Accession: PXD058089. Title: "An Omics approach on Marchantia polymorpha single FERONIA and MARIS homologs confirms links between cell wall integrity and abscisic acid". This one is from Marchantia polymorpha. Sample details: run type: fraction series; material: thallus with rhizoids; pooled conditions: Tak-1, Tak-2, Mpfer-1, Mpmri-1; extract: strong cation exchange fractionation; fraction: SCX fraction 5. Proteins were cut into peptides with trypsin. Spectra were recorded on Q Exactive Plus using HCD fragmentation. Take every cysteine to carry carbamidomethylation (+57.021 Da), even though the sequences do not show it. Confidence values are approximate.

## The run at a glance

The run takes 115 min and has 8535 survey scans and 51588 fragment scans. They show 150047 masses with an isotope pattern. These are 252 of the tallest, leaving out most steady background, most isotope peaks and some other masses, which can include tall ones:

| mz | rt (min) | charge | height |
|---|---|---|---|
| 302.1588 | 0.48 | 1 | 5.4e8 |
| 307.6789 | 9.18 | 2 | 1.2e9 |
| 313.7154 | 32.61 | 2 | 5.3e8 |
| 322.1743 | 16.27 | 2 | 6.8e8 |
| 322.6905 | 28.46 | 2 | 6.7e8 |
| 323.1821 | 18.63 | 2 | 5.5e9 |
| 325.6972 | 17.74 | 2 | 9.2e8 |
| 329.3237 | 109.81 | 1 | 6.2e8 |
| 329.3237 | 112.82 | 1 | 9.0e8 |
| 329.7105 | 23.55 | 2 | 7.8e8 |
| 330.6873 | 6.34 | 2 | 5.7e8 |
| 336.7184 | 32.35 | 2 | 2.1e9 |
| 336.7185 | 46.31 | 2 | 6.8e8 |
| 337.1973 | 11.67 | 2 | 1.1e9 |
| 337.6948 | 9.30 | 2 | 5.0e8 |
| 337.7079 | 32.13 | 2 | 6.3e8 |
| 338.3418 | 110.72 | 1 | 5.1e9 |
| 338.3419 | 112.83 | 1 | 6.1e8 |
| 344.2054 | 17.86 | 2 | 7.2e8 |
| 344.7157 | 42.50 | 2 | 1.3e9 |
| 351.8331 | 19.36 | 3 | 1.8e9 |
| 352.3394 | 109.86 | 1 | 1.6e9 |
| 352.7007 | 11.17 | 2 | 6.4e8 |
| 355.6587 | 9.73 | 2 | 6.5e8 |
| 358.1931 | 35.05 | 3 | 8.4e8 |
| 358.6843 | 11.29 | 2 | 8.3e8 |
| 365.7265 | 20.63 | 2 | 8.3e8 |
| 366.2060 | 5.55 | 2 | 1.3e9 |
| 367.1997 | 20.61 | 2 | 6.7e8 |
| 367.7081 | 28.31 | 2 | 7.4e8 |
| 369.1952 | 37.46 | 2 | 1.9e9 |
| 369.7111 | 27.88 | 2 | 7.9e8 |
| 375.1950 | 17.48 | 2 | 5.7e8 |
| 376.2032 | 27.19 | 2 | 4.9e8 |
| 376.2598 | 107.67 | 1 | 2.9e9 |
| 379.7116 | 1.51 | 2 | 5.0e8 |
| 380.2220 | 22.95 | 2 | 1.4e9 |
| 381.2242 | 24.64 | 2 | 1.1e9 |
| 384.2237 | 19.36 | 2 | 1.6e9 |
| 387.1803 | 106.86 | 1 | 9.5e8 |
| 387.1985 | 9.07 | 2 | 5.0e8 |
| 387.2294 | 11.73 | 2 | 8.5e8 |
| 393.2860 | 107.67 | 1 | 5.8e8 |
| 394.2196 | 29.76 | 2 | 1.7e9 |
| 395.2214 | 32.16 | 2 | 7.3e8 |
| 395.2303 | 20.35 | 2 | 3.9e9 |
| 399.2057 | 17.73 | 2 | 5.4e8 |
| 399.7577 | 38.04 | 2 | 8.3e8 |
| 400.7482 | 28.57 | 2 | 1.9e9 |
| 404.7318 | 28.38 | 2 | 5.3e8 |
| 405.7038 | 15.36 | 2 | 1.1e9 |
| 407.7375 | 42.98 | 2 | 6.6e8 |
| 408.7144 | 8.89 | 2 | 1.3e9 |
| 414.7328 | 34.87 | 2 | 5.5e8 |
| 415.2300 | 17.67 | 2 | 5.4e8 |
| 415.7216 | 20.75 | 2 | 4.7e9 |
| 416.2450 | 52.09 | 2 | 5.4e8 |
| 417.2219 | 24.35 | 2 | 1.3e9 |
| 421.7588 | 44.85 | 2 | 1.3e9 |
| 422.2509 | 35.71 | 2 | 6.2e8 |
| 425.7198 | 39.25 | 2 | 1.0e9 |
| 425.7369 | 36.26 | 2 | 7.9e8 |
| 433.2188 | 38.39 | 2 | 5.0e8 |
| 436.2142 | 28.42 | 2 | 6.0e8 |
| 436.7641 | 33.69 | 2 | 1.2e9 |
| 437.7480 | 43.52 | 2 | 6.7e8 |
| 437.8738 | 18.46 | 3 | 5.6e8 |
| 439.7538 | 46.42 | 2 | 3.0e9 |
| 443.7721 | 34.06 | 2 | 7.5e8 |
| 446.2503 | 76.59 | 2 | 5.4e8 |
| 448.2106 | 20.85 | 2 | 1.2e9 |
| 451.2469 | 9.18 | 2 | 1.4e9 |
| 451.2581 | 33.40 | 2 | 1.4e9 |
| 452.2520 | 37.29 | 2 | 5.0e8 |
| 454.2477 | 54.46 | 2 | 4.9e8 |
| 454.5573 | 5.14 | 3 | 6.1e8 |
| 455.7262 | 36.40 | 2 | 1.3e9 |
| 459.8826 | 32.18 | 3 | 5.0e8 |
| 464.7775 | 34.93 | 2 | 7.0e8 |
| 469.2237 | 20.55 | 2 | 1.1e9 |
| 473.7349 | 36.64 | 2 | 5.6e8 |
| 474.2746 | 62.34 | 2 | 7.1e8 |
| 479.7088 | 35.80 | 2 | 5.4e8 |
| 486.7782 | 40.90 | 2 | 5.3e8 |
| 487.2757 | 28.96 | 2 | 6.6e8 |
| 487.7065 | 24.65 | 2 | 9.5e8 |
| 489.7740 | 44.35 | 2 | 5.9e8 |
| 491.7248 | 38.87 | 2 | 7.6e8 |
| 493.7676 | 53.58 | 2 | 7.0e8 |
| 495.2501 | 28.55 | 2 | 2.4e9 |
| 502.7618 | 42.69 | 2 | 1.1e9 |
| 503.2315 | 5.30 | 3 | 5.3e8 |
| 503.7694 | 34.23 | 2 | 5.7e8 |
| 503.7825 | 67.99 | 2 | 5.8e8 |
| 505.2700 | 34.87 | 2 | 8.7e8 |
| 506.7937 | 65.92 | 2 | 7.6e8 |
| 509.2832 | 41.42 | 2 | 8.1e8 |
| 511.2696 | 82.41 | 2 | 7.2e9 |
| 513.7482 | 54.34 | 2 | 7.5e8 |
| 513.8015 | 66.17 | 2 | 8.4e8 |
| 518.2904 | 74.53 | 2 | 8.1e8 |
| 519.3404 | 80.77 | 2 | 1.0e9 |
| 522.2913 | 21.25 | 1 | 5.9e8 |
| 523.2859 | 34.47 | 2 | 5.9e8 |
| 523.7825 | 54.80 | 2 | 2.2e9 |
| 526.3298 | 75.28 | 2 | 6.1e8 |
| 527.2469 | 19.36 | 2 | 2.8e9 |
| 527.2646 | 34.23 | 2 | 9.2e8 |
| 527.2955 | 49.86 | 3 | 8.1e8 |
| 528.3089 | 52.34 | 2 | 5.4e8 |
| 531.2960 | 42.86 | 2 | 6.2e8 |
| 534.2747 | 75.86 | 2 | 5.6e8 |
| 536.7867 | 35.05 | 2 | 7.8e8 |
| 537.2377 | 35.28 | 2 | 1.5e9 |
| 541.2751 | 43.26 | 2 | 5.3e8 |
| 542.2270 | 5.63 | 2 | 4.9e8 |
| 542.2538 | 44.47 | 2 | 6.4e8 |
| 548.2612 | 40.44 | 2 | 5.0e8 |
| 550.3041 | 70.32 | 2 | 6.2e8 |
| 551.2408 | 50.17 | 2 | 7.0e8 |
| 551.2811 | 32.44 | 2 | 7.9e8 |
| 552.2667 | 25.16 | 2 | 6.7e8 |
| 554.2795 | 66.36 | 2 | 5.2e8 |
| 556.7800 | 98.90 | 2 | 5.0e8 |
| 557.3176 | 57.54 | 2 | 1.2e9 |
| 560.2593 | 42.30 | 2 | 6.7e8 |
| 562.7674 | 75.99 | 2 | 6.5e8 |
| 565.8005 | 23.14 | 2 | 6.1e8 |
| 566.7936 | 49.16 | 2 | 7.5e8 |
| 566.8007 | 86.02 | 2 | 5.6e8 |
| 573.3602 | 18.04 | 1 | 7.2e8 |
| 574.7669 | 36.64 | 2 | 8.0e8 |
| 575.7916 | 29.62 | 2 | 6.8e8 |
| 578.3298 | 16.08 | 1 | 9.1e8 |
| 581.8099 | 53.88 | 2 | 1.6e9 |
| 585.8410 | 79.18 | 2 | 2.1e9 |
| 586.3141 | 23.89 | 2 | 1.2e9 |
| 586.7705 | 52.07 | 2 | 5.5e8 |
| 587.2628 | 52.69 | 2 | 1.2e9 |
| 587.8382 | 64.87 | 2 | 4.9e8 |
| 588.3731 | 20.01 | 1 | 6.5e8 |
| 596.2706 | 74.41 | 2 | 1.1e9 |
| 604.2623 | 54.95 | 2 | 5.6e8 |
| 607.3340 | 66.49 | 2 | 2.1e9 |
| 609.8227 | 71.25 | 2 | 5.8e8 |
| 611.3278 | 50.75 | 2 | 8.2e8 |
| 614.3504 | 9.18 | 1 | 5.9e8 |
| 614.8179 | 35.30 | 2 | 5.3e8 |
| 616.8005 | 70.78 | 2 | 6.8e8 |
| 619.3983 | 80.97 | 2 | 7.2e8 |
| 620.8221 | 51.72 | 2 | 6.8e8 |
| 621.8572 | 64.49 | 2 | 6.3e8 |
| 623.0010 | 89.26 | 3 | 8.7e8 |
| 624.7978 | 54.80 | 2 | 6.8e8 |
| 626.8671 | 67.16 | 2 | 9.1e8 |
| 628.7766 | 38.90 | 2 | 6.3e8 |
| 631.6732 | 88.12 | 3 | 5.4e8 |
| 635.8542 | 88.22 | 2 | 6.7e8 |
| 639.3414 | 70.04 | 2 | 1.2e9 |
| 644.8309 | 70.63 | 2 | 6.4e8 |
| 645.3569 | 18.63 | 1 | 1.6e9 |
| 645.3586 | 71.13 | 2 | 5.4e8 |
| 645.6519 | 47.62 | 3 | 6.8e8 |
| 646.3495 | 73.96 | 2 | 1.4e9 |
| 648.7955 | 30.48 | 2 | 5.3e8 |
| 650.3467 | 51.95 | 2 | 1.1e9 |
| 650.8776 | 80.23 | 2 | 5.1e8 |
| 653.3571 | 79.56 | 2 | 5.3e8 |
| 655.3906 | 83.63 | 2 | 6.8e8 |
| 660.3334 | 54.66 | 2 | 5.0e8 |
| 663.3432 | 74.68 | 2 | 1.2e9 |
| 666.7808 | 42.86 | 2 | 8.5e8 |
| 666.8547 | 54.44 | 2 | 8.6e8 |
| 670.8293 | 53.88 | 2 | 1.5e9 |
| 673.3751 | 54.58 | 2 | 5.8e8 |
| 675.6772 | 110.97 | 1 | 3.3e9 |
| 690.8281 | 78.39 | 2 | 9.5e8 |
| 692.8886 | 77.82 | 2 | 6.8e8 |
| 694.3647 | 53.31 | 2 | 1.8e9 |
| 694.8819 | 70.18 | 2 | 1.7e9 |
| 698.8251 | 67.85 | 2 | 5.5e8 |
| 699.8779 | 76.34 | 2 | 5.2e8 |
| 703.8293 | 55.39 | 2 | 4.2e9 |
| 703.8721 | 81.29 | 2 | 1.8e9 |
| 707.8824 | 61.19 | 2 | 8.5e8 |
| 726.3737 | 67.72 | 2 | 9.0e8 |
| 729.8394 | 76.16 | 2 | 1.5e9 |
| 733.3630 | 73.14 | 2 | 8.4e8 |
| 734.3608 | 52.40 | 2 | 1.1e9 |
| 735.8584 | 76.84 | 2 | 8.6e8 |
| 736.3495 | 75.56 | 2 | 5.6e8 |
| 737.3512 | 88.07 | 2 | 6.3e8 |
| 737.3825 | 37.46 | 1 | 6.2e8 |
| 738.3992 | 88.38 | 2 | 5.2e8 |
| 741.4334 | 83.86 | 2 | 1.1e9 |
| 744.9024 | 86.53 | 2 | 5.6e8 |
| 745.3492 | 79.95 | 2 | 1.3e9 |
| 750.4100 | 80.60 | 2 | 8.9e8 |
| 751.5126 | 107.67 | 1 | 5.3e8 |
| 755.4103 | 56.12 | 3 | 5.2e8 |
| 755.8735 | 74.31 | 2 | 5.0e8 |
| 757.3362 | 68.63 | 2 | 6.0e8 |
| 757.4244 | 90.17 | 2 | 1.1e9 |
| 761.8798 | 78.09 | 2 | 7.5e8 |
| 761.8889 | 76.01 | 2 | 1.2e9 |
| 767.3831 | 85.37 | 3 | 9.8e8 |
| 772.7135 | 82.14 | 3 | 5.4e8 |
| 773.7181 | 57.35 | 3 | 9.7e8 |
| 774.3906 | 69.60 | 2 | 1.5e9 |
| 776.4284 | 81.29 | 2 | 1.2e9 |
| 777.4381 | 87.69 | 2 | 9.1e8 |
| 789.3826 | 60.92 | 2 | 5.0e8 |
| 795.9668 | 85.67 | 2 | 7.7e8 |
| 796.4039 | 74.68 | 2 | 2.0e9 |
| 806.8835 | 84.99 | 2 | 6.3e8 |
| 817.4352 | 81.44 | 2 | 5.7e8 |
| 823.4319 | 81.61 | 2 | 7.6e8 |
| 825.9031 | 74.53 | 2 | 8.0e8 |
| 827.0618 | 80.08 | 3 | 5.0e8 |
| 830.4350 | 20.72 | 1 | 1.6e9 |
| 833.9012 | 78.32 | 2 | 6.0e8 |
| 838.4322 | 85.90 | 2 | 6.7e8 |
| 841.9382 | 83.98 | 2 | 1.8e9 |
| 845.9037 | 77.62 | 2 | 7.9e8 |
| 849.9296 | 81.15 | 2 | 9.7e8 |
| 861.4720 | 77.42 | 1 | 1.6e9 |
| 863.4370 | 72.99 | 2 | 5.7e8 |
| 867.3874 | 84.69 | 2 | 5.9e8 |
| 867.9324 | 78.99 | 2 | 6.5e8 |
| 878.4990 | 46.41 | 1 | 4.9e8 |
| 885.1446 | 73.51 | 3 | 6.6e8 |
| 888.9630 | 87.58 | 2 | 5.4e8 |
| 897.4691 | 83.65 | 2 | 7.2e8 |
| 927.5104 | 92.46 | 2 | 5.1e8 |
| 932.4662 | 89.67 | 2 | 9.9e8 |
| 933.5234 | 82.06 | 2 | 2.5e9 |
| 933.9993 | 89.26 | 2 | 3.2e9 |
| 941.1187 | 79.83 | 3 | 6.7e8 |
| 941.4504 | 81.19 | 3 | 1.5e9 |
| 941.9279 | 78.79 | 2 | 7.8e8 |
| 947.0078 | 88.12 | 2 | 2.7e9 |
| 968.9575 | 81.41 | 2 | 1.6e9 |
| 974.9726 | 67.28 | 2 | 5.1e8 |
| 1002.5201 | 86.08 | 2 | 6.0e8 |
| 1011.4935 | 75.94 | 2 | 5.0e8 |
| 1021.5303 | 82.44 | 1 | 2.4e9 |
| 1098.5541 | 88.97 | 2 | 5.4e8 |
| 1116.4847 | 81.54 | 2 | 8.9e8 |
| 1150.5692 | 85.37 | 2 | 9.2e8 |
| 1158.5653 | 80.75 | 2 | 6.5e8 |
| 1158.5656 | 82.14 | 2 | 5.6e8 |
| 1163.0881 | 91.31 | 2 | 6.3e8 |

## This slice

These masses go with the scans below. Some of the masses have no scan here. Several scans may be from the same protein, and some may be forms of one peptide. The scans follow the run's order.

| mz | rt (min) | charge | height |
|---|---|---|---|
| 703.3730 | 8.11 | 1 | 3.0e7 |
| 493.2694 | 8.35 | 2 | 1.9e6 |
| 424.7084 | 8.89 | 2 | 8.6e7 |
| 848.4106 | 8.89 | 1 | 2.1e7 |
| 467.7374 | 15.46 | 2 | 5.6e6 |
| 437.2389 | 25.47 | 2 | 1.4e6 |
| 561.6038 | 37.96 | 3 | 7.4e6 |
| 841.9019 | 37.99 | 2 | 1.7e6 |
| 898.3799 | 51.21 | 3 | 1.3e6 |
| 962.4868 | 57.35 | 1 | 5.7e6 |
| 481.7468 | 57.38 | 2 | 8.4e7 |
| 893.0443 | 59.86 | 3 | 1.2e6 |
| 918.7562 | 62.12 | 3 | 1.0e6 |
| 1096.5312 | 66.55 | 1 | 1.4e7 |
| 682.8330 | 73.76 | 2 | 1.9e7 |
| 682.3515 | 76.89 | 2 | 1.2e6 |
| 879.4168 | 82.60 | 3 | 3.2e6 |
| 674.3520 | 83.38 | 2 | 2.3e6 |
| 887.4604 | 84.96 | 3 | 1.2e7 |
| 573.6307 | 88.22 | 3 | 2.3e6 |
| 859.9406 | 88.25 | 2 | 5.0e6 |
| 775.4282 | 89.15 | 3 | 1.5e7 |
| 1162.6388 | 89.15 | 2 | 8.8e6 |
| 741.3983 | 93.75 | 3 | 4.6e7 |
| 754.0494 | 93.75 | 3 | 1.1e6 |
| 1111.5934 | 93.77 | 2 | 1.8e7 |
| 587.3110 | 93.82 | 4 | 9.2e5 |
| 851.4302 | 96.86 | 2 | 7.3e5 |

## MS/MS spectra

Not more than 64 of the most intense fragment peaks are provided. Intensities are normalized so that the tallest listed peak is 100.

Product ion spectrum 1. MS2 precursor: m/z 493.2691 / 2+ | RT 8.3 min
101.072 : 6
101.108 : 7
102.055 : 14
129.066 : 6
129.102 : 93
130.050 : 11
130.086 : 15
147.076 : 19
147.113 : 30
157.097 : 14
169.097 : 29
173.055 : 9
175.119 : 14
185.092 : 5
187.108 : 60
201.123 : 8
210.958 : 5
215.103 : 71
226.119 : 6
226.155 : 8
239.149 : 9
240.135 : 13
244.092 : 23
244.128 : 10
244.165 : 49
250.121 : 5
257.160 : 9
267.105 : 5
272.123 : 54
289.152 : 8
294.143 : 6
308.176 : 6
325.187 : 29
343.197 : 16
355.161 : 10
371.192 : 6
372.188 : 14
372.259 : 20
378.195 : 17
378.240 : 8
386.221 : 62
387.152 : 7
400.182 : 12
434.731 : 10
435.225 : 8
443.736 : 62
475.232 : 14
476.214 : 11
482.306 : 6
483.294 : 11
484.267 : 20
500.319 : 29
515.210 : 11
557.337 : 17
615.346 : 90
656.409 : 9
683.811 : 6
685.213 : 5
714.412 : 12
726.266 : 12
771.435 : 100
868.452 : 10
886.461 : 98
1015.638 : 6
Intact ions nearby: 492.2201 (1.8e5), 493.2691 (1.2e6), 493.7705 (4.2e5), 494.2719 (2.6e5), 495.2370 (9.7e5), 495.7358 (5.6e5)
Assignments:
101.072,Imm-Q
101.108,Imm-K
129.102,y1-H2O
130.086,y1-NH3
147.113,y1
157.097,GV internal
173.055,DG internal
187.108,a2
215.103,b2
226.155,y2-H2O
244.092,DQ internal
244.128,a3
244.165,y2
257.160,QK internal
272.123,b3
308.176,y5 2+
343.197,a4
371.192,b4
372.188,DQK internal
372.259,y3
386.221,y7 2+
387.152,DGVD internal
400.182,GVDQ internal
434.731,y8-H2O 2+
435.225,y8-NH3 2+
443.736,y8 2+
482.306,y4-H2O
483.294,y4-NH3
484.267,precursor-H2O 2+
500.319,y4
615.346,y5
714.412,y6
771.435,y7
868.452,y8-H2O
886.461,y8
Top hit: VDGVDQKPK [confident]

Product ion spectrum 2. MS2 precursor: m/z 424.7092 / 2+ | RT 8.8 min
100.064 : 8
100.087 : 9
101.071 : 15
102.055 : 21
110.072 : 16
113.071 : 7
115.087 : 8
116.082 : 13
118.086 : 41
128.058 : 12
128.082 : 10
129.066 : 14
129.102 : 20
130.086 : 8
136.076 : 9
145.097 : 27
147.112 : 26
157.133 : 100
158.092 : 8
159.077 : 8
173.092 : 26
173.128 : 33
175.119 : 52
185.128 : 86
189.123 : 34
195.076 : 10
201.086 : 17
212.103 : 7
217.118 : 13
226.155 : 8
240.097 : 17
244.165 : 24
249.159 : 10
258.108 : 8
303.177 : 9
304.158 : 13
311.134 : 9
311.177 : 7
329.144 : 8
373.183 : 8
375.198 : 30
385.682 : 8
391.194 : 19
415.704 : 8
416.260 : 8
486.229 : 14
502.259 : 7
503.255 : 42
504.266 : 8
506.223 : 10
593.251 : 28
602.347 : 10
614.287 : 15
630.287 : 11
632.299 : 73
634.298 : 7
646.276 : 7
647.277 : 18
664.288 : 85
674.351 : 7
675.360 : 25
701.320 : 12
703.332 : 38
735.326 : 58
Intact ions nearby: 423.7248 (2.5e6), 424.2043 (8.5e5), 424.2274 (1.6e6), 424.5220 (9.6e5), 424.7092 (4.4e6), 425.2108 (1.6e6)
Assignments:
102.055,Imm-E
157.133,a2
158.092,y1-NH3
175.119,y1
185.128,b2
304.158,y2
373.183,y3-H2O
391.194,y3
415.704,precursor-H2O 2+
506.223,y4
593.251,y5
646.276,y6-H2O
664.288,y6
735.326,y7
Top hit: LAASDSER [confident]

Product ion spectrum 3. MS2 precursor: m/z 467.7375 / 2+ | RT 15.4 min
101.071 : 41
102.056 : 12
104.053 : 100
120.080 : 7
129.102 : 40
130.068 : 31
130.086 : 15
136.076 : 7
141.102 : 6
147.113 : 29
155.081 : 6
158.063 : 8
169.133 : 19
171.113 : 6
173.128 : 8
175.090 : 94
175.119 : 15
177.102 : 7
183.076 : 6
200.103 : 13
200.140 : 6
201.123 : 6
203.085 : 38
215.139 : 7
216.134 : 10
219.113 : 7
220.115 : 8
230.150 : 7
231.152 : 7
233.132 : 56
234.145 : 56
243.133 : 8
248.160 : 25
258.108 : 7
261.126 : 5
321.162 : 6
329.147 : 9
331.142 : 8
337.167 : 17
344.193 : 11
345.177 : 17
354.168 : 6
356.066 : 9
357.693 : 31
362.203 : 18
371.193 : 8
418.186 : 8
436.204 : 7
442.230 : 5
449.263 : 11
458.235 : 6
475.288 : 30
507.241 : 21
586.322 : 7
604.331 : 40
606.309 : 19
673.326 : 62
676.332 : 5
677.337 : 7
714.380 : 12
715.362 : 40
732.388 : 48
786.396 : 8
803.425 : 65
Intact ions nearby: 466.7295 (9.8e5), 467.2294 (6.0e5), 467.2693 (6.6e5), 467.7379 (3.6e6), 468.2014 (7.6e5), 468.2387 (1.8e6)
Assignments:
101.071,Imm-Q
102.056,Imm-E
104.053,Imm-M
129.102,y1-H2O
130.086,y1-NH3
147.113,y1
175.090,a2
200.103,AQ internal
203.085,b2
215.139,EL-CO internal
216.134,y2-H2O
234.145,y2
243.133,EL internal
258.108,QE internal
329.147,AQE internal
331.142,b3
344.193,y3-H2O
345.177,y3-NH3
357.693,y6-H2O 2+
362.203,y3
371.193,QEL internal
442.230,AQEL internal
475.288,y4
586.322,y5-H2O
604.331,y5
714.380,y6-H2O
715.362,y6-NH3
732.388,y6
786.396,y7-NH3
803.425,y7
Top hit: MAQELQSK [confident]

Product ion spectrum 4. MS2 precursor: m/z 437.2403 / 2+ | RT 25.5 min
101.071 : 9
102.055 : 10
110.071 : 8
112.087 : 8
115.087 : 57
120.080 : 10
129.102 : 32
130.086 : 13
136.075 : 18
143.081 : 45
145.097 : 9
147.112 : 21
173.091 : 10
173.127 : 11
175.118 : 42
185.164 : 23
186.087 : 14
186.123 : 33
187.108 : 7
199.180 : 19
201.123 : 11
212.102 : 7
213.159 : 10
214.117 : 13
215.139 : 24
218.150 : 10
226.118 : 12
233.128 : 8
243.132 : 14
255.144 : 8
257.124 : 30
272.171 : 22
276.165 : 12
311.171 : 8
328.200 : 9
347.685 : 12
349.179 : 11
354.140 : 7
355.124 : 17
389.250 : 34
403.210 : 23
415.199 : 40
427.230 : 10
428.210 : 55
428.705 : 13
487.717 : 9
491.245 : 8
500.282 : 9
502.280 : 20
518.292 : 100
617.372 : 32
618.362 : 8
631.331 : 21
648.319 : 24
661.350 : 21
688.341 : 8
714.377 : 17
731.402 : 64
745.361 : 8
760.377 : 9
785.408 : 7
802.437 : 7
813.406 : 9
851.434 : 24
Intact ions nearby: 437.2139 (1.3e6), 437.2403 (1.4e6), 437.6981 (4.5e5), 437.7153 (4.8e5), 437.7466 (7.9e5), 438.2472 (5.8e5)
Assignments:
102.055,Imm-E
112.087,Imm-R-NH3
115.087,a2
143.081,b2
175.118,y1
257.124,b3
276.165,y2
389.250,y3
500.282,y4-H2O
518.292,y4
714.377,y6-NH3
731.402,y6
785.408,y7-NH3
802.437,y7
Top hit: AANVELTR [fairly confident]

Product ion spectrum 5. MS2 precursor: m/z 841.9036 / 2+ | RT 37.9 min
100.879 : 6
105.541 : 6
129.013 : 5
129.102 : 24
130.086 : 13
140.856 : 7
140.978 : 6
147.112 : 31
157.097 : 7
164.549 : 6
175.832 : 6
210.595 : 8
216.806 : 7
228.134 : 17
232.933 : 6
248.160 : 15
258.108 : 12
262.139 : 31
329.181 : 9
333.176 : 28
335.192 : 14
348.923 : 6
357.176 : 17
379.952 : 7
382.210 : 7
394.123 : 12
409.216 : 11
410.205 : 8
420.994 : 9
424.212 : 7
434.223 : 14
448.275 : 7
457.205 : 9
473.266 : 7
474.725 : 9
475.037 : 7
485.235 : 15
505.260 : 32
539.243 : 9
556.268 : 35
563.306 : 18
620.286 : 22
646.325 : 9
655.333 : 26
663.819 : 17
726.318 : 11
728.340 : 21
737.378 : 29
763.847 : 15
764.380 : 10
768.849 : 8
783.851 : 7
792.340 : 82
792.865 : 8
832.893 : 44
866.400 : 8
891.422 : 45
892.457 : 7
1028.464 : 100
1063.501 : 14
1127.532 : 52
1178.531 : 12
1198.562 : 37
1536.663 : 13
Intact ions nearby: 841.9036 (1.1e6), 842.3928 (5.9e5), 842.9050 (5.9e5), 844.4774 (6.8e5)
Assignments:
129.102,a2
130.086,y1-NH3
147.112,y1
157.097,b2
228.134,b3
258.108,EQ internal
262.139,y2
329.181,a4
333.176,y3
357.176,b4
434.223,y4
485.235,b5
505.260,y5
539.243,b6-NH3
556.268,b6
620.286,y6
655.333,b7
663.819,y13 2+
728.340,y14 2+
763.847,y15 2+
768.849,b16 2+
783.851,y16-NH3 2+
792.340,y8
832.893,precursor-H2O 2+
1028.464,y10
1063.501,b11
1127.532,y11
1178.531,b12
1198.562,y12
1536.663,b16
Top hit: VGAEQAVHVGDDATADK [confident]

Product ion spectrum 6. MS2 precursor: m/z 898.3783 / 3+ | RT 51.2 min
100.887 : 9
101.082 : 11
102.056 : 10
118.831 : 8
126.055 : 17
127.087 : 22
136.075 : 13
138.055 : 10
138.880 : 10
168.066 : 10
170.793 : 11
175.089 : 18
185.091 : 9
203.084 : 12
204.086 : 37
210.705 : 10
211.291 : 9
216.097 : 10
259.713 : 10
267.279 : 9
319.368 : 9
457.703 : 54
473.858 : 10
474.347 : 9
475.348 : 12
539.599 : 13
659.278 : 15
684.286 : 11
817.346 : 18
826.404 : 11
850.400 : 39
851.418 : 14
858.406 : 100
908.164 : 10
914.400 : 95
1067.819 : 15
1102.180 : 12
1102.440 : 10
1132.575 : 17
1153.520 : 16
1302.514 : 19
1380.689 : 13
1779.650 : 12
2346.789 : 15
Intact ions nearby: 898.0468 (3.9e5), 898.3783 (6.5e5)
Assignments:
102.056,Imm-E
136.075,Imm-Y
175.089,a2
203.084,b2
457.703,y8 2+
659.278,y5
817.346,y7
850.400,y8-CH4SO
914.400,y8
1302.514,y12
Top hit: AMSDVDDRGDSQLDSGEPSASSM(+15.99)YR as its M+1 isotope [tentative]

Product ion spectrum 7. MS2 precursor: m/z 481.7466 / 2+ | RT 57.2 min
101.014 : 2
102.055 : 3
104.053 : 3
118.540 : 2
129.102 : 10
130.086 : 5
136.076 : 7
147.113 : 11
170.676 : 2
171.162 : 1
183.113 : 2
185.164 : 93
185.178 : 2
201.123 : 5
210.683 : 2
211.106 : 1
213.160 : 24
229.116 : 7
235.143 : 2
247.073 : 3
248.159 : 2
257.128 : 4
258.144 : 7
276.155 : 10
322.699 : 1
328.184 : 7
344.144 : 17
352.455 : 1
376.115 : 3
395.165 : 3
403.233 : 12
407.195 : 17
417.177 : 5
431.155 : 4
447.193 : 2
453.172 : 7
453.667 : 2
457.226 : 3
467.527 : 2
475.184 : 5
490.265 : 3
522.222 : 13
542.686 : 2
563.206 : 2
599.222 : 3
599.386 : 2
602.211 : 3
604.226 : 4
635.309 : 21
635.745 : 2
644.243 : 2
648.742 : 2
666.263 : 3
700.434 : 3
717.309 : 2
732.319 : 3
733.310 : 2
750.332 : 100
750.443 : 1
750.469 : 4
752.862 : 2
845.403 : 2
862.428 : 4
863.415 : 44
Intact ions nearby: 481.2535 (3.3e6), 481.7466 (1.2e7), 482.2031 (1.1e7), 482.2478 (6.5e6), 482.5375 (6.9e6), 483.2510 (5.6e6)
Assignments:
102.055,Imm-E
104.053,Imm-M
129.102,y1-H2O
130.086,y1-NH3
147.113,y1
185.164,a2
201.123,LD-CO internal
213.160,b2
229.116,LD internal
247.073,DM internal
258.144,y2-H2O
276.155,y2
328.184,b3
344.144,DLD internal
376.115,DME internal
407.195,y3
457.226,LDLD internal
475.184,DLDM internal
522.222,y4
635.309,y5
732.319,y6-H2O
733.310,y6-NH3
750.332,y6
845.403,y7-H2O
863.415,y7
Top hit: VLDLDMEK [confident]

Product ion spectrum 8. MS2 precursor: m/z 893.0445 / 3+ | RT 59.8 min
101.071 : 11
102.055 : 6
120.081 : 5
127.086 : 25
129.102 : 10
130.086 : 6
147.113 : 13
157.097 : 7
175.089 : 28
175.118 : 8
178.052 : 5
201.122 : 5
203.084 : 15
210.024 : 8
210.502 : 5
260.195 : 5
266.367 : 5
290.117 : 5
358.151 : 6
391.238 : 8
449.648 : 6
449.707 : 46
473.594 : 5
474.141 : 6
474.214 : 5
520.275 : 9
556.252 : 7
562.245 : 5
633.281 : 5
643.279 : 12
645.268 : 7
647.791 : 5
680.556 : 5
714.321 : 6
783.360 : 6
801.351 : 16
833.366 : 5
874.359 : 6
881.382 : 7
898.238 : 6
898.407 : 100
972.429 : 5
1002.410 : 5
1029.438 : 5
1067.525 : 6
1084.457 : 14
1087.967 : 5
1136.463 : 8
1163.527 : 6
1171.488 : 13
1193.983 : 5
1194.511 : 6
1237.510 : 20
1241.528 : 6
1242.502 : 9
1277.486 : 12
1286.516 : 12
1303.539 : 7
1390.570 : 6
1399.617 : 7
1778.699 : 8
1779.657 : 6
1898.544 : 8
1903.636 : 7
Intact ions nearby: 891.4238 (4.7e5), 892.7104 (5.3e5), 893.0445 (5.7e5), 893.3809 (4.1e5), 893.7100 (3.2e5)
Assignments:
101.071,Imm-Q
102.055,Imm-E
175.089,a2
175.118,y1
203.084,b2
290.117,b3
449.707,y8 2+
556.252,y4
643.279,y5
714.321,y6
783.360,y7-H2O
801.351,y7
881.382,y8-NH3
898.407,y8
1029.438,y19 2+
1084.457,y10
1136.463,y21 2+
1171.488,y11
1193.983,y22 2+
1237.510,y23 2+
1242.502,b24-H2O 2+
1277.486,b12
1286.516,y12
1390.570,b13
1399.617,y13
1778.699,b17
Top hit: AMSDVDDRGDSQLDSGEPSASSMYR as its M+1 isotope [confident]

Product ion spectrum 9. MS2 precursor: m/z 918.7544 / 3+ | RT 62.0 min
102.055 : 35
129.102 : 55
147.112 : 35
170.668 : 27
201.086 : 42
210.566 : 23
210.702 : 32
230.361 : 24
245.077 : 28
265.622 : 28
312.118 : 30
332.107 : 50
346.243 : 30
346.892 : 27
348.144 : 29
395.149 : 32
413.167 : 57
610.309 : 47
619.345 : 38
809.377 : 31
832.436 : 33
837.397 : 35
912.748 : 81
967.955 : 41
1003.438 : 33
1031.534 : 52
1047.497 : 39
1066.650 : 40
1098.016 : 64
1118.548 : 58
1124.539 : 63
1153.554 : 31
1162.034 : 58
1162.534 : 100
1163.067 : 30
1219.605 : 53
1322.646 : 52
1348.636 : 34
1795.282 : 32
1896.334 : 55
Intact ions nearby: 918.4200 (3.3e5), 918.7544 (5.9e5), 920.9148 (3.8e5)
Assignments:
102.055,a1
129.102,y1-H2O
147.112,y1
201.086,EA internal
245.077,b2
332.107,b3
346.243,y3
413.167,b4-H2O
610.309,y11 2+
832.436,y7
912.748,precursor-NH3 3+
967.955,y17 2+
1031.534,y9
1118.548,y10
1162.034,y21 2+
1162.534,y21 2+ iso1
1219.605,y11
1348.636,y12
Top hit: EDSVETSAKEEAEETSAQDLEEAKK as its M+1 isotope [fairly confident]

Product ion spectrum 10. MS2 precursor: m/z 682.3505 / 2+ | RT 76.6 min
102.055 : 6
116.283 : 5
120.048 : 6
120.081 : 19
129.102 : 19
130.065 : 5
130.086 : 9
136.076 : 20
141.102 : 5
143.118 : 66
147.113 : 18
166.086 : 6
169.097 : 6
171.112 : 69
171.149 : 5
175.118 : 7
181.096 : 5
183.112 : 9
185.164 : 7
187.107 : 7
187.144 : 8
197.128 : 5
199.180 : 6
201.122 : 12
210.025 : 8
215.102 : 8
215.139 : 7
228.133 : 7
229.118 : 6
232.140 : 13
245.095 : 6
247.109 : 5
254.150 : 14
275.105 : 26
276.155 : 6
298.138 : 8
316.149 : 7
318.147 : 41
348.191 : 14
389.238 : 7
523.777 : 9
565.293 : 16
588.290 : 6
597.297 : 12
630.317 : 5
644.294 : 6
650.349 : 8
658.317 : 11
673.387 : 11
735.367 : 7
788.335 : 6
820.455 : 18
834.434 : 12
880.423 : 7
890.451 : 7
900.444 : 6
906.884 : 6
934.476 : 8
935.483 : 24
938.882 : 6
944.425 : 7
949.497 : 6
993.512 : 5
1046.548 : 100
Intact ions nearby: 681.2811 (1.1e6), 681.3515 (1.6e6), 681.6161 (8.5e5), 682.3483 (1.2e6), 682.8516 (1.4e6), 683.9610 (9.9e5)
Assignments:
102.055,Imm-E
120.081,Imm-F
129.102,y1-H2O
130.086,y1-NH3
143.118,a2
147.113,y1
171.112,b2
228.133,NI internal
245.095,M(+15.99)P internal
247.109,VM(+15.99) internal
254.150,b3-CH4SO
276.155,y2
318.147,b3
389.238,y3
523.777,y9 2+
565.293,y10-CH4SO 2+
588.290,y10-H2O 2+
597.297,y10 2+
650.349,precursor-CH4SO 2+
658.317,PEFGNI internal
673.387,y6
820.455,y7
949.497,y8
1046.548,y9
Top hit: AVM(+15.99)PEFGNILEK [confident]

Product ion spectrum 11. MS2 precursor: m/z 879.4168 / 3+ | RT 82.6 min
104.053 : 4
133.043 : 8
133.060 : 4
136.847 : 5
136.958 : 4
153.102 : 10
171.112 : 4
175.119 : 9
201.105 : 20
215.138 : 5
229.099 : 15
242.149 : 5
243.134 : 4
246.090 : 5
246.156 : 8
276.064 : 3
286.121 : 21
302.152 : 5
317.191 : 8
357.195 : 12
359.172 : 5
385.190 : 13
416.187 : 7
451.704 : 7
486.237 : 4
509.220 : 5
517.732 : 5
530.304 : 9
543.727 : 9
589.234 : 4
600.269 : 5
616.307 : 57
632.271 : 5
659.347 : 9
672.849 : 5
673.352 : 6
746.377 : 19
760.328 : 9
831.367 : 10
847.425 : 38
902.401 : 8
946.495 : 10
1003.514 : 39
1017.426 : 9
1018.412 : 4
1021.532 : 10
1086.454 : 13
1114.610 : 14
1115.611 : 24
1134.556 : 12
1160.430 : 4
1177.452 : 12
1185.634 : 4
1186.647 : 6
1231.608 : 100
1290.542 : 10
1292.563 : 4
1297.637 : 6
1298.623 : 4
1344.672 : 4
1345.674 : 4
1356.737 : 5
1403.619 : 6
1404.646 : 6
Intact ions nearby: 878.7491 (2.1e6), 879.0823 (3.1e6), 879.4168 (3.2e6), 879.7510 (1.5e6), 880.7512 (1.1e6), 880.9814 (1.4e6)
Assignments:
104.053,Imm-M
133.043,Imm-C(cam)
171.112,VA internal
175.119,y1
201.105,PM-CO internal
215.138,a2
229.099,PM internal
242.149,VAA internal
243.134,b2
246.156,y2
276.064,DC internal
286.121,PMG internal
317.191,y3
385.190,PMGV internal
486.237,PMGVT internal
530.304,y5
616.307,y12 2+
632.271,b5
659.347,y6
672.849,y13 2+
673.352,y13 2+ iso1
746.377,y7
760.328,b6
831.367,b7
847.425,y8
902.401,b8
946.495,y9
1003.514,y10
1017.426,b9
1134.556,y11
1160.430,b10-NH3
1177.452,b10
1231.608,y12
1290.542,b11
1403.619,b12
Top hit: LETCQQAADCLLPMGVTSENVAAR as its M+2 isotope [confident]

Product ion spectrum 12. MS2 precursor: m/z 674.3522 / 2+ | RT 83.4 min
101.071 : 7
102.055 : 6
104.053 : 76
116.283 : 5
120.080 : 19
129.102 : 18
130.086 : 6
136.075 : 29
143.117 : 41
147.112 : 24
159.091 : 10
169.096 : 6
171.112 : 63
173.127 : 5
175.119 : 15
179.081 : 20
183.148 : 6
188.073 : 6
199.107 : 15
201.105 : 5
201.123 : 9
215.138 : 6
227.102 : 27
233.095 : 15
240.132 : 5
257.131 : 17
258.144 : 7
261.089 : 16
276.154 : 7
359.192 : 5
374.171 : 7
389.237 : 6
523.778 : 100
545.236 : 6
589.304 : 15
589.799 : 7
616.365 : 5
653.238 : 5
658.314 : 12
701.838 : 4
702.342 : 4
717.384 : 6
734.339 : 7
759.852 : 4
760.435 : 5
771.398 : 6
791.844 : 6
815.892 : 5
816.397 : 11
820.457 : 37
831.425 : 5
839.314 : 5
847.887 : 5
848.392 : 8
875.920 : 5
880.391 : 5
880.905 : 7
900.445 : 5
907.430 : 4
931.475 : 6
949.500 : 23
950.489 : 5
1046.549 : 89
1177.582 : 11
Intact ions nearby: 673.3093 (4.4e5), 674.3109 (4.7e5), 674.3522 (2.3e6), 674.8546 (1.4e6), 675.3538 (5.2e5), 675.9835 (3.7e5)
Relative to scan 10, this peptide measures about 16.00 Da lighter. Shared peaks include scan 10's b2, y1, y2, y3, y7, y8, y9 and y9 2+.
Assignments:
102.055,Imm-E
104.053,Imm-M
120.080,Imm-F
129.102,y1-H2O
130.086,y1-NH3
143.117,a2
147.112,y1
171.112,b2
199.107,PE-CO internal
227.102,PE internal
258.144,y2-H2O
276.154,y2
374.171,PEF internal
389.237,y3
523.778,y9 2+
545.236,PEFGN internal
616.365,y5
658.314,PEFGNI internal
820.457,y7
949.500,y8
1046.549,y9
1177.582,y10
Top hit: AVMPEFGNILEK [confident]

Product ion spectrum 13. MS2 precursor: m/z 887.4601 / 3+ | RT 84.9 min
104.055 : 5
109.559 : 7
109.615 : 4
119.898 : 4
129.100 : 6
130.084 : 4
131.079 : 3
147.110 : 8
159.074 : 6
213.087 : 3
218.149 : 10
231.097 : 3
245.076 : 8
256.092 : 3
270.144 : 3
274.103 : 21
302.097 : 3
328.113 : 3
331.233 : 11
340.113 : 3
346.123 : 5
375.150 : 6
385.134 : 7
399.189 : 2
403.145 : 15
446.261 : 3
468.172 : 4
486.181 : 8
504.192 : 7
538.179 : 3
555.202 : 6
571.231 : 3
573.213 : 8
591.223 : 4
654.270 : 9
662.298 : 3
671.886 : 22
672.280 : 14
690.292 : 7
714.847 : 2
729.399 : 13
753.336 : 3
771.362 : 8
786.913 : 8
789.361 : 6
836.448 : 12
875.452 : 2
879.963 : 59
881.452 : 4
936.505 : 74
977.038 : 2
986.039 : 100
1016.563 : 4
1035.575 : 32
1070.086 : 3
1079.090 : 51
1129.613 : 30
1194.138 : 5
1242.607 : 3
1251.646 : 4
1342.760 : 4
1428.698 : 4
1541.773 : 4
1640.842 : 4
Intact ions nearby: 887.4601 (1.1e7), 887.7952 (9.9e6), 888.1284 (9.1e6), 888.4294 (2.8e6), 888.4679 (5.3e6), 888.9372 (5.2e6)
Assignments:
130.084,y1-NH3
131.079,a2
147.110,y1
159.074,b2
213.087,ET-H2O internal
218.149,y2
231.097,ET internal
245.076,DE internal
256.092,b3-H2O
274.103,b3
302.097,GDE internal
328.113,DET-H2O internal
331.233,y3
346.123,DET internal
375.150,a4
385.134,b4-H2O
403.145,b4
446.261,y4
486.181,b5-H2O
504.192,b5
573.213,b6-H2O
591.223,b6
662.298,a7
671.886,y13 2+
672.280,b7-H2O
690.292,b7
729.399,y14 2+
786.913,y15 2+
789.361,b8
836.448,y16 2+
879.963,y17 2+
881.452,precursor-H2O 3+
936.505,y18 2+
977.038,y19-H2O 2+
986.039,y19 2+
1016.563,y10
1035.575,y20 2+
1070.086,y21-H2O 2+
1079.090,y21 2+
1129.613,y22 2+
1194.138,y23 2+
1251.646,y24 2+
1342.760,y13
Top hit: TGDETSVVISVDDGIRPTTSLADLAK [confident]

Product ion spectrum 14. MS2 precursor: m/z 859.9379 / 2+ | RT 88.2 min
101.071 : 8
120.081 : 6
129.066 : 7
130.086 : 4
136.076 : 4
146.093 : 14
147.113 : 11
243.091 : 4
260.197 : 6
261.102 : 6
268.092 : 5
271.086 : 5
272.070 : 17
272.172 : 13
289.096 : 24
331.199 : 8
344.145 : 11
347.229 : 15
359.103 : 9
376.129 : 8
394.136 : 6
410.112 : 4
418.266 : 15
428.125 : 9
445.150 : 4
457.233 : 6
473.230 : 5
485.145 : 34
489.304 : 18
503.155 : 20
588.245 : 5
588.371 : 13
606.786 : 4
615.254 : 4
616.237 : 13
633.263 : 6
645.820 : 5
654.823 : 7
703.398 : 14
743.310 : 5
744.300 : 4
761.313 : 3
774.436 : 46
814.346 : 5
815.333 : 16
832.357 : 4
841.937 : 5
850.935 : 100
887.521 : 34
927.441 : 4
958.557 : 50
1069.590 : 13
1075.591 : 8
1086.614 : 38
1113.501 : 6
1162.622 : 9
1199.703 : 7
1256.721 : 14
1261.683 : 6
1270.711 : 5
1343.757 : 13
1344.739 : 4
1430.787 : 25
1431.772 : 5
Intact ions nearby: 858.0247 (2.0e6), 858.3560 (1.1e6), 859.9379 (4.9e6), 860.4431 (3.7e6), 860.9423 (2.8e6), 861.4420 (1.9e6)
Assignments:
101.071,a1
130.086,y1-NH3
147.113,y1
260.197,y2
261.102,a2
271.086,b2-H2O
272.070,b2-NH3
289.096,b2
347.229,y3
359.103,b3-NH3
376.129,b3
418.266,y4
445.150,b4-H2O
489.304,y5
503.155,b5-NH3
588.371,y6
615.254,b6-H2O
616.237,b6-NH3
633.263,b6
703.398,y7
743.310,b7-H2O
744.300,b7-NH3
774.436,y8
814.346,b8-H2O
815.333,b8-NH3
832.357,b8
850.935,precursor-H2O 2+
887.521,y9
927.441,b9-H2O
958.557,y10
1069.590,y11-NH3
1086.614,y11
1113.501,b11-H2O
1199.703,y12
1256.721,y13
1343.757,y14
1430.787,y15
Top hit: QCSSGLQAIADVAASIK [confident]

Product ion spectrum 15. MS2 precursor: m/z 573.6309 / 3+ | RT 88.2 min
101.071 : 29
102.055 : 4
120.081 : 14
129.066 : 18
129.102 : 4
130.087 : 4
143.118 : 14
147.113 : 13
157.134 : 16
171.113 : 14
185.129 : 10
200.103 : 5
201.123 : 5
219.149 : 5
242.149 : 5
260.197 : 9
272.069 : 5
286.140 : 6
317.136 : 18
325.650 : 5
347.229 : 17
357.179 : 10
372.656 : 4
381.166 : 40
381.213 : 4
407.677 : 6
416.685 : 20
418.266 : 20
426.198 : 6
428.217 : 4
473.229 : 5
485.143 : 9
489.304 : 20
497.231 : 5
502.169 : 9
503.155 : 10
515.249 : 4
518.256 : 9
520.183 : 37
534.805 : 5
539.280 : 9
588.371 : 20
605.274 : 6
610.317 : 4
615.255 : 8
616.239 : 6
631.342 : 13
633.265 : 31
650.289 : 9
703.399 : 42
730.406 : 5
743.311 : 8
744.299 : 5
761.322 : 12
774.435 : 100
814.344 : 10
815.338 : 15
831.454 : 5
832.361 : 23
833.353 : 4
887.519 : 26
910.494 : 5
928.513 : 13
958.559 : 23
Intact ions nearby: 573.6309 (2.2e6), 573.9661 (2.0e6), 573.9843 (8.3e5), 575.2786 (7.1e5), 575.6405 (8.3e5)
The same neutral mass as scan 14, at another charge and at about the same time. Recurring here: scan 14's y3, y4, y5, y6, y7, y8, y9 and y10.
Assignments:
101.071,a1
129.102,y1-H2O
130.087,y1-NH3
143.118,GL-CO internal
147.113,y1
157.134,AI-CO internal
171.113,GL internal
185.129,AI internal
200.103,QA internal
201.123,y4-NH3 2+
242.149,LQ internal
260.197,y2
272.069,b2-NH3
286.140,ADV internal
347.229,y3
357.179,ADVA internal
418.266,y4
489.304,y5
502.169,b5-H2O
503.155,b5-NH3
520.183,b5
534.805,y11-H2O 2+
588.371,y6
605.274,a6
615.255,b6-H2O
616.239,b6-NH3
633.265,b6
703.399,y7
743.311,b7-H2O
744.299,b7-NH3
761.322,b7
774.435,y8
814.344,b8-H2O
815.338,b8-NH3
832.361,b8
887.519,y9
958.559,y10
Top hit: QCSSGLQAIADVAASIK [confident]

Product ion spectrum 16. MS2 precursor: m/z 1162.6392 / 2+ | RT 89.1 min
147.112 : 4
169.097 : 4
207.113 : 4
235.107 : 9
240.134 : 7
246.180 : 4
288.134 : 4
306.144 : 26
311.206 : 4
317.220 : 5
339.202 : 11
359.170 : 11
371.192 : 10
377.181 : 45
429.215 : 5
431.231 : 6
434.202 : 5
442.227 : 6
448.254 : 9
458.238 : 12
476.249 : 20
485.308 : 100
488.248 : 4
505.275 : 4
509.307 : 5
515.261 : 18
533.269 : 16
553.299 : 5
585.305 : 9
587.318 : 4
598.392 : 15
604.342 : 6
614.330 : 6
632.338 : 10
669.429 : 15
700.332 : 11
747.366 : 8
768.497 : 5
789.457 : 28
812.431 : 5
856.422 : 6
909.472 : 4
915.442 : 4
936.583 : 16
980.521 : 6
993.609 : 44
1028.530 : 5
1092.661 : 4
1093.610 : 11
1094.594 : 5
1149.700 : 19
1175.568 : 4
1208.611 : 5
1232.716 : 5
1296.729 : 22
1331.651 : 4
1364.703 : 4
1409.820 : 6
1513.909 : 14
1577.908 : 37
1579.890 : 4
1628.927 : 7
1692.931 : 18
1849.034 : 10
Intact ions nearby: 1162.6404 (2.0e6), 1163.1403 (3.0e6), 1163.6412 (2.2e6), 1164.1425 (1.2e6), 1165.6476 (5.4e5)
Assignments:
147.112,y1
169.097,PA internal
207.113,a2
235.107,b2
240.134,PAA internal
246.180,y2
288.134,b3-H2O
306.144,b3
317.220,y3
339.202,PAVA internal
359.170,b4-H2O
371.192,VGVD internal
377.181,b4
429.215,PAIM(+15.99) internal
448.254,a5
458.238,b5-H2O
476.249,b5
485.308,y5
505.275,a6
515.261,b6-H2O
533.269,b6
585.305,PAIM(+15.99)GV internal
598.392,y6
604.342,a7
614.330,b7-H2O
632.338,b7
669.429,y7
747.366,b8
768.497,y8
789.457,y17 2+
936.583,y10
993.609,y11
1028.530,b11
1092.661,y12
1149.700,y13
1175.568,b12
1296.729,y14
1331.651,b14
1409.820,y15
1513.909,y17-CH4SO
1577.908,y17
1628.927,y18-CH4SO
1692.931,y18
1849.034,y20
Top hit: SFAAVGVDPAIM(+15.99)GVGPAVAIPAAVK [confident]

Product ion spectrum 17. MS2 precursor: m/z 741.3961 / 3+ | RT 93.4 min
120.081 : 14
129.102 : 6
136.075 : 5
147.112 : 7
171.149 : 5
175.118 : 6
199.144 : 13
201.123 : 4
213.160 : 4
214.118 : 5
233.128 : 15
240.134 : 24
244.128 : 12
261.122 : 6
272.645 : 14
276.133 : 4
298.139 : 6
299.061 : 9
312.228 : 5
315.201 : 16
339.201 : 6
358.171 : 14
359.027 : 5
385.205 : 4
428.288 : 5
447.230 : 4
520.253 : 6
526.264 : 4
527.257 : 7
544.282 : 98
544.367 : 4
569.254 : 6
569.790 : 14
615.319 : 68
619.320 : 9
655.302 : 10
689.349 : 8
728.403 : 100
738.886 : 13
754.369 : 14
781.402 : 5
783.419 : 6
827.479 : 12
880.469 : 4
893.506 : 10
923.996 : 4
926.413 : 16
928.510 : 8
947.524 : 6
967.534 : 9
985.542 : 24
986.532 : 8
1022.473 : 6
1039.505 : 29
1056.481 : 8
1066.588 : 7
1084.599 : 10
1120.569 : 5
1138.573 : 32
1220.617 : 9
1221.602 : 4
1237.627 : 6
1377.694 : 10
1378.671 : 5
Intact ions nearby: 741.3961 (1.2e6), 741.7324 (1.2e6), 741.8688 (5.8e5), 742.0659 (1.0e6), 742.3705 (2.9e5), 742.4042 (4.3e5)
Assignments:
171.149,VV-CO internal
175.118,y1
199.144,VV internal
201.123,TV internal
213.160,IV internal
214.118,VN internal
244.128,b3
272.645,y5 2+
298.139,PAE internal
312.228,IVV internal
339.201,LAPG internal
358.171,b4
385.205,VGDI internal
447.230,y4
526.264,b6
527.257,y5-NH3
544.282,y5
569.254,PAEVGD internal
615.319,y6
655.302,b7
728.403,y7
754.369,b8
827.479,y8
923.996,y19-H2O 2+
926.413,b10
928.510,y9
967.534,y10-H2O
985.542,y10
1022.473,b11-NH3
1039.505,b11
1066.588,y11-H2O
1084.599,y11
1120.569,b12-H2O
1138.573,b12
1220.617,b13-NH3
1237.627,b13
1377.694,b15-H2O
1378.671,b15-NH3
Top hit: SGVNPAEVGDIVVGTVLAPGSQR [confident]

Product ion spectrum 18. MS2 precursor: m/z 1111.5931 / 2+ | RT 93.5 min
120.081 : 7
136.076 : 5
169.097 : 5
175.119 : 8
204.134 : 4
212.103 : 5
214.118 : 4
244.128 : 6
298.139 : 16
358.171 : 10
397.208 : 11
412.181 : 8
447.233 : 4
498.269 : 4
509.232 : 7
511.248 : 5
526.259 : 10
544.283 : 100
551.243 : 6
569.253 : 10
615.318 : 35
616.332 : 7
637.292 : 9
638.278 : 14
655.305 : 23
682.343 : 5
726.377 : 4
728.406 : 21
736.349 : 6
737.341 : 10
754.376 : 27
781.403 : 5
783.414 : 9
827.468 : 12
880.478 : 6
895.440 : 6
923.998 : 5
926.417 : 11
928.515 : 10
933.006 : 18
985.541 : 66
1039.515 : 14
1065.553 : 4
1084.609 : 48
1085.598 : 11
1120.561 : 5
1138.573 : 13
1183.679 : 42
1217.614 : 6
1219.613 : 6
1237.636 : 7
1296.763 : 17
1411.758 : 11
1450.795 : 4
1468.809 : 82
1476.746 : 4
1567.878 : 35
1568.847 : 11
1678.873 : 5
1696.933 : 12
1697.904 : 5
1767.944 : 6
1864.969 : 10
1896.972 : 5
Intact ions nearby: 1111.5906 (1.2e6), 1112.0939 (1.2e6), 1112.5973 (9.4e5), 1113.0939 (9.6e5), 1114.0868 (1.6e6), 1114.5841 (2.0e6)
The same neutral mass as scan 17, at another charge and at about the same time. Shared peaks include that scan's y4, y5, y6, y7, y8, y9, y10 and y11.
Assignments:
169.097,PA internal
175.119,y1
212.103,NP internal
214.118,VN internal
244.128,b3
298.139,PAE internal
358.171,b4
397.208,PAEV internal
412.181,NPAE internal
447.233,y4
498.269,a6
509.232,b6-NH3
526.259,b6
544.283,y5
569.253,PAEVGD internal
615.318,y6
637.292,b7-H2O
638.278,b7-NH3
655.305,b7
726.377,a8
728.406,y7
736.349,b8-H2O
737.341,b8-NH3
754.376,b8
827.468,y8
923.998,y19-H2O 2+
926.417,b10
928.515,y9
933.006,y19 2+
985.541,y10
1039.515,b11
1084.609,y11
1120.561,b12-H2O
1138.573,b12
1183.679,y12
1219.613,b13-H2O
1237.636,b13
1296.763,y13
1450.795,y15-H2O
1468.809,y15
1476.746,b16-H2O
1567.878,y16
1678.873,b18
1696.933,y17
1767.944,y18
Top hit: SGVNPAEVGDIVVGTVLAPGSQR [confident]

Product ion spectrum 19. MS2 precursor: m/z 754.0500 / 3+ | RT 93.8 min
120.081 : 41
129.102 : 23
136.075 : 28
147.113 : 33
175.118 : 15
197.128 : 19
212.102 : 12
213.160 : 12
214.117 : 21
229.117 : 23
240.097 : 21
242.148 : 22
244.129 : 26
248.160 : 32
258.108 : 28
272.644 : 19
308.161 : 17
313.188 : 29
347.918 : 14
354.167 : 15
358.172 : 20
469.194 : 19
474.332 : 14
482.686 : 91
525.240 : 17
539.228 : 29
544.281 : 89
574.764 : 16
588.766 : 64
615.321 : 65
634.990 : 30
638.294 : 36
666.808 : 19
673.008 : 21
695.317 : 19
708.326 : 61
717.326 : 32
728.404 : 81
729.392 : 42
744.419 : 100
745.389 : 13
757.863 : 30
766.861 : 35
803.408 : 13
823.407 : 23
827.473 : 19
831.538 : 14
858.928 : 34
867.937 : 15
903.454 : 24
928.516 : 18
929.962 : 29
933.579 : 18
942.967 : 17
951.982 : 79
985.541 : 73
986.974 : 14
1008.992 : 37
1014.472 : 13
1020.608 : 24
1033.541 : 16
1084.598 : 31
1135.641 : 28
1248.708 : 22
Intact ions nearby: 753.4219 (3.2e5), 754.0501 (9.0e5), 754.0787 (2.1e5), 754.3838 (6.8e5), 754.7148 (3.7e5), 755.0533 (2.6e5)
Compared with scan 18, this peptide measures about 37.96 Da heavier. Shared peaks include that scan's y1, y5, y6, y7, y8, y9, y10 and y11. Moved by the same mass, divided by the ion's charge: scan 18's y19 2+ to 951.982.
Assignments:
175.118,y1
244.129,b3
272.644,y5 2+
308.161,y6 2+
358.172,b4
544.281,y5
615.321,y6
673.008,y20 3+
728.404,y7
803.408,y16 2+
827.473,y8
858.928,y17-H2O 2+
867.937,y17 2+
903.454,y18 2+
928.516,y9
942.967,y19-H2O 2+
951.982,y19 2+
985.541,y10
1008.992,y20 2+
1084.598,y11
Top hit: SGVNPAEVGDIVVGTVLAPGSQR with a potassium ion in place of a proton (+37.956 Da) (unlocalised) [fairly confident]

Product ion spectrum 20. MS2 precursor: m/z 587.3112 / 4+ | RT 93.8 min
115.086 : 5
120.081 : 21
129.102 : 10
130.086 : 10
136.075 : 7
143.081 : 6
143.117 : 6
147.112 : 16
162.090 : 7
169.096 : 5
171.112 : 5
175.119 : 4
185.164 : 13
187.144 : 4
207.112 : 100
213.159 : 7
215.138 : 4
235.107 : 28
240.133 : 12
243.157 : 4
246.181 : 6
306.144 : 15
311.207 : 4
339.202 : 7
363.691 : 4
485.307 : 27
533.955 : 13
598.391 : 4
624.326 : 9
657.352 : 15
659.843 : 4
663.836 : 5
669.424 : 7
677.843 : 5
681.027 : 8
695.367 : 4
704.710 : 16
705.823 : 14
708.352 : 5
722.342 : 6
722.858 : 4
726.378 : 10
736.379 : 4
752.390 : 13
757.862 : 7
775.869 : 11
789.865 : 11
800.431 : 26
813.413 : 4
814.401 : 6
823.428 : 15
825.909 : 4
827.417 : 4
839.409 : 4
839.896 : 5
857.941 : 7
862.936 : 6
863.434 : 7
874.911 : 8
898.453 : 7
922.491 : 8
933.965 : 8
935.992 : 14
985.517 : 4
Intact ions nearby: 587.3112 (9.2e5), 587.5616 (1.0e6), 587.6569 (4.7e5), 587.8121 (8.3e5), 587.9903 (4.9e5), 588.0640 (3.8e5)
Assignments: no ion series assigned
Top hit: none found

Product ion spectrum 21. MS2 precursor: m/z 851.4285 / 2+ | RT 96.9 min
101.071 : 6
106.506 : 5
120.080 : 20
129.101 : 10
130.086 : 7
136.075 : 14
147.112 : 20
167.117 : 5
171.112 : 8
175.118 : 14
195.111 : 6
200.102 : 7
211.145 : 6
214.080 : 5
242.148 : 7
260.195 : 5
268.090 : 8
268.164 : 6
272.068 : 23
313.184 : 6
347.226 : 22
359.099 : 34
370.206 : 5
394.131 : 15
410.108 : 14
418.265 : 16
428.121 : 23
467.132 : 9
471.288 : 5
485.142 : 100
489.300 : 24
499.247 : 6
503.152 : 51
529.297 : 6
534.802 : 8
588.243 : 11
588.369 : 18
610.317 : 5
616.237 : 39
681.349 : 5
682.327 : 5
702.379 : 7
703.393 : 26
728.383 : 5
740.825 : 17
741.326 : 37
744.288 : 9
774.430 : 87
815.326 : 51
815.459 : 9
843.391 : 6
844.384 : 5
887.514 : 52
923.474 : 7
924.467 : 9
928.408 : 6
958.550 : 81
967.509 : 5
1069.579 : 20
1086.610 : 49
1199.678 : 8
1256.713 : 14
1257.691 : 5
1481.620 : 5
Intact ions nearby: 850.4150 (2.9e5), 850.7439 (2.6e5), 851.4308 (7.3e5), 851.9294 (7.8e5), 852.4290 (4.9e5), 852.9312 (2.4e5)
Relative to scan 14, this peptide measures about 17.02 Da lighter. The peaks in common include scan 14's y5, y6, y7, y8, y9, y10, y11 and y13. Shifted by that mass: that scan's b6 to 616.237, b8 to 815.326.
Assignments:
101.071,Imm-Q
129.101,y1-H2O
130.086,y1-NH3
147.112,y1
171.112,GL internal
200.102,QA internal
242.148,LQ internal
260.195,y2
272.068,b2
313.184,LQA internal
347.226,y3
359.099,b3
370.206,GLQA internal
418.265,y4
428.121,b4-H2O
471.288,y5-H2O
485.142,b5-H2O
489.300,y5
503.152,b5
534.802,y11-H2O 2+
588.243,a6
588.369,y6
616.237,b6
703.393,y7
744.288,b7
774.430,y8
815.326,b8
887.514,y9
928.408,b9
958.550,y10
1069.579,y11-NH3
1086.610,y11
1256.713,y13
Top hit: (-17.03)-QCSSGLQAIADVAASIK [confident]

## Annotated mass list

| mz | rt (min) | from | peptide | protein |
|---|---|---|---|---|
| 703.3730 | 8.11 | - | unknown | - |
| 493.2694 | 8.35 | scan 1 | VDGVDQKPK | U1-type domain-containing protein (A0A176WDE9) |
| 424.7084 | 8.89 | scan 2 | LAASDSER | histidine kinase (A0AAF6B8N5) |
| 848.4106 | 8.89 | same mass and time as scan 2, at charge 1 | LAASDSER | histidine kinase (A0AAF6B8N5) |
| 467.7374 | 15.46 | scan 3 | MAQELQSK | acetyl-CoA C-acyltransferase (A0A176WKD8) |
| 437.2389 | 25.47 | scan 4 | AANVELTR | histidine kinase (A0AAF6B8N5) |
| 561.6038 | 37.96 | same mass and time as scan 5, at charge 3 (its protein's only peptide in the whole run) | VGAEQAVHVGDDATADK | Haloacid dehalogenase-like hydrolase domain-containing protein 3 (A0A176W328) (rests on one peptide) |
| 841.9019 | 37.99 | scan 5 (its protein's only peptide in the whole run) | VGAEQAVHVGDDATADK | Haloacid dehalogenase-like hydrolase domain-containing protein 3 (A0A176W328) (rests on one peptide) |
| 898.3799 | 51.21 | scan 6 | AMSDVDDRGDSQLDSGEPSASSM(+15.99)YR as its M+1 isotope (uncertain) | histidine kinase (A0AAF6B8N5), if the peptide is right |
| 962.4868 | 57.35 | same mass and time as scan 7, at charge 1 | VLDLDMEK | acetyl-CoA C-acyltransferase (A0A176WKD8) |
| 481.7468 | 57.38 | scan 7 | VLDLDMEK | acetyl-CoA C-acyltransferase (A0A176WKD8) |
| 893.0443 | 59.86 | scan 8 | AMSDVDDRGDSQLDSGEPSASSMYR as its M+1 isotope | histidine kinase (A0AAF6B8N5) |
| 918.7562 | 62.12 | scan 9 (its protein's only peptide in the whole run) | EDSVETSAKEEAEETSAQDLEEAKK as its M+1 isotope | Uncharacterized protein (A0A2R6X9M6) (rests on one peptide) |
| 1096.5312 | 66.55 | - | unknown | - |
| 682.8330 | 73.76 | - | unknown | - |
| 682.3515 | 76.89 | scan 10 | AVM(+15.99)PEFGNILEK | U1-type domain-containing protein (A0A176WDE9) |
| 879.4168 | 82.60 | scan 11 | LETCQQAADCLLPMGVTSENVAAR as its M+2 isotope | acetyl-CoA C-acyltransferase (A0A176WKD8) |
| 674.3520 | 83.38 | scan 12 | AVMPEFGNILEK | U1-type domain-containing protein (A0A176WDE9) |
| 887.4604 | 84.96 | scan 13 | TGDETSVVISVDDGIRPTTSLADLAK | acetyl-CoA C-acyltransferase (A0A176WKD8) |
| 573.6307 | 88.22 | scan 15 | QCSSGLQAIADVAASIK | acetyl-CoA C-acyltransferase (A0A176WKD8) |
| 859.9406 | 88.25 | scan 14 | QCSSGLQAIADVAASIK | acetyl-CoA C-acyltransferase (A0A176WKD8) |
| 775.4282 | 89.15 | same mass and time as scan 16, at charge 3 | SFAAVGVDPAIM(+15.99)GVGPAVAIPAAVK | acetyl-CoA C-acyltransferase (A0A176WKD8) |
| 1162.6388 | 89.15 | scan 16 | SFAAVGVDPAIM(+15.99)GVGPAVAIPAAVK | acetyl-CoA C-acyltransferase (A0A176WKD8) |
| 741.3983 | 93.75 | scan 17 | SGVNPAEVGDIVVGTVLAPGSQR | acetyl-CoA C-acyltransferase (A0A176WKD8) |
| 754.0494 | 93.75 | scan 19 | SGVNPAEVGDIVVGTVLAPGSQR, carrying a potassium ion in place of a proton (+37.956 Da) at an undetermined site | acetyl-CoA C-acyltransferase (A0A176WKD8) |
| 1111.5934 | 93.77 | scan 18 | SGVNPAEVGDIVVGTVLAPGSQR | acetyl-CoA C-acyltransferase (A0A176WKD8) |
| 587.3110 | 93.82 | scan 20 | unknown | - |
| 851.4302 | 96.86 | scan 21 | (-17.03)-QCSSGLQAIADVAASIK | acetyl-CoA C-acyltransferase (A0A176WKD8) |

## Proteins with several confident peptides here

- Scans 1, 10 and 12: 2 peptides of U1-type domain-containing protein (AXG93_2508s1100, A0A176WDE9). These scans cover residues 168-179 and 244-252 of its 407 residues.
- Scans 2, 4 and 8: 3 peptides of histidine kinase (Mp_4g11010, A0AAF6B8N5). These scans cover residues 57-64, 69-76 and 456-480 of its 922 residues. Scan 6 may belong here too.
- Scans 3, 7, 11, 13, 14, 15, 16, 17, 18, 19 and 21: 7 peptides of acetyl-CoA C-acyltransferase (AXG93_4085s1170, A0A176WKD8). These scans cover residues 100-107, 154-176, 201-217, 247-270, 314-339, 386-410 and 438-445 of its 526 residues.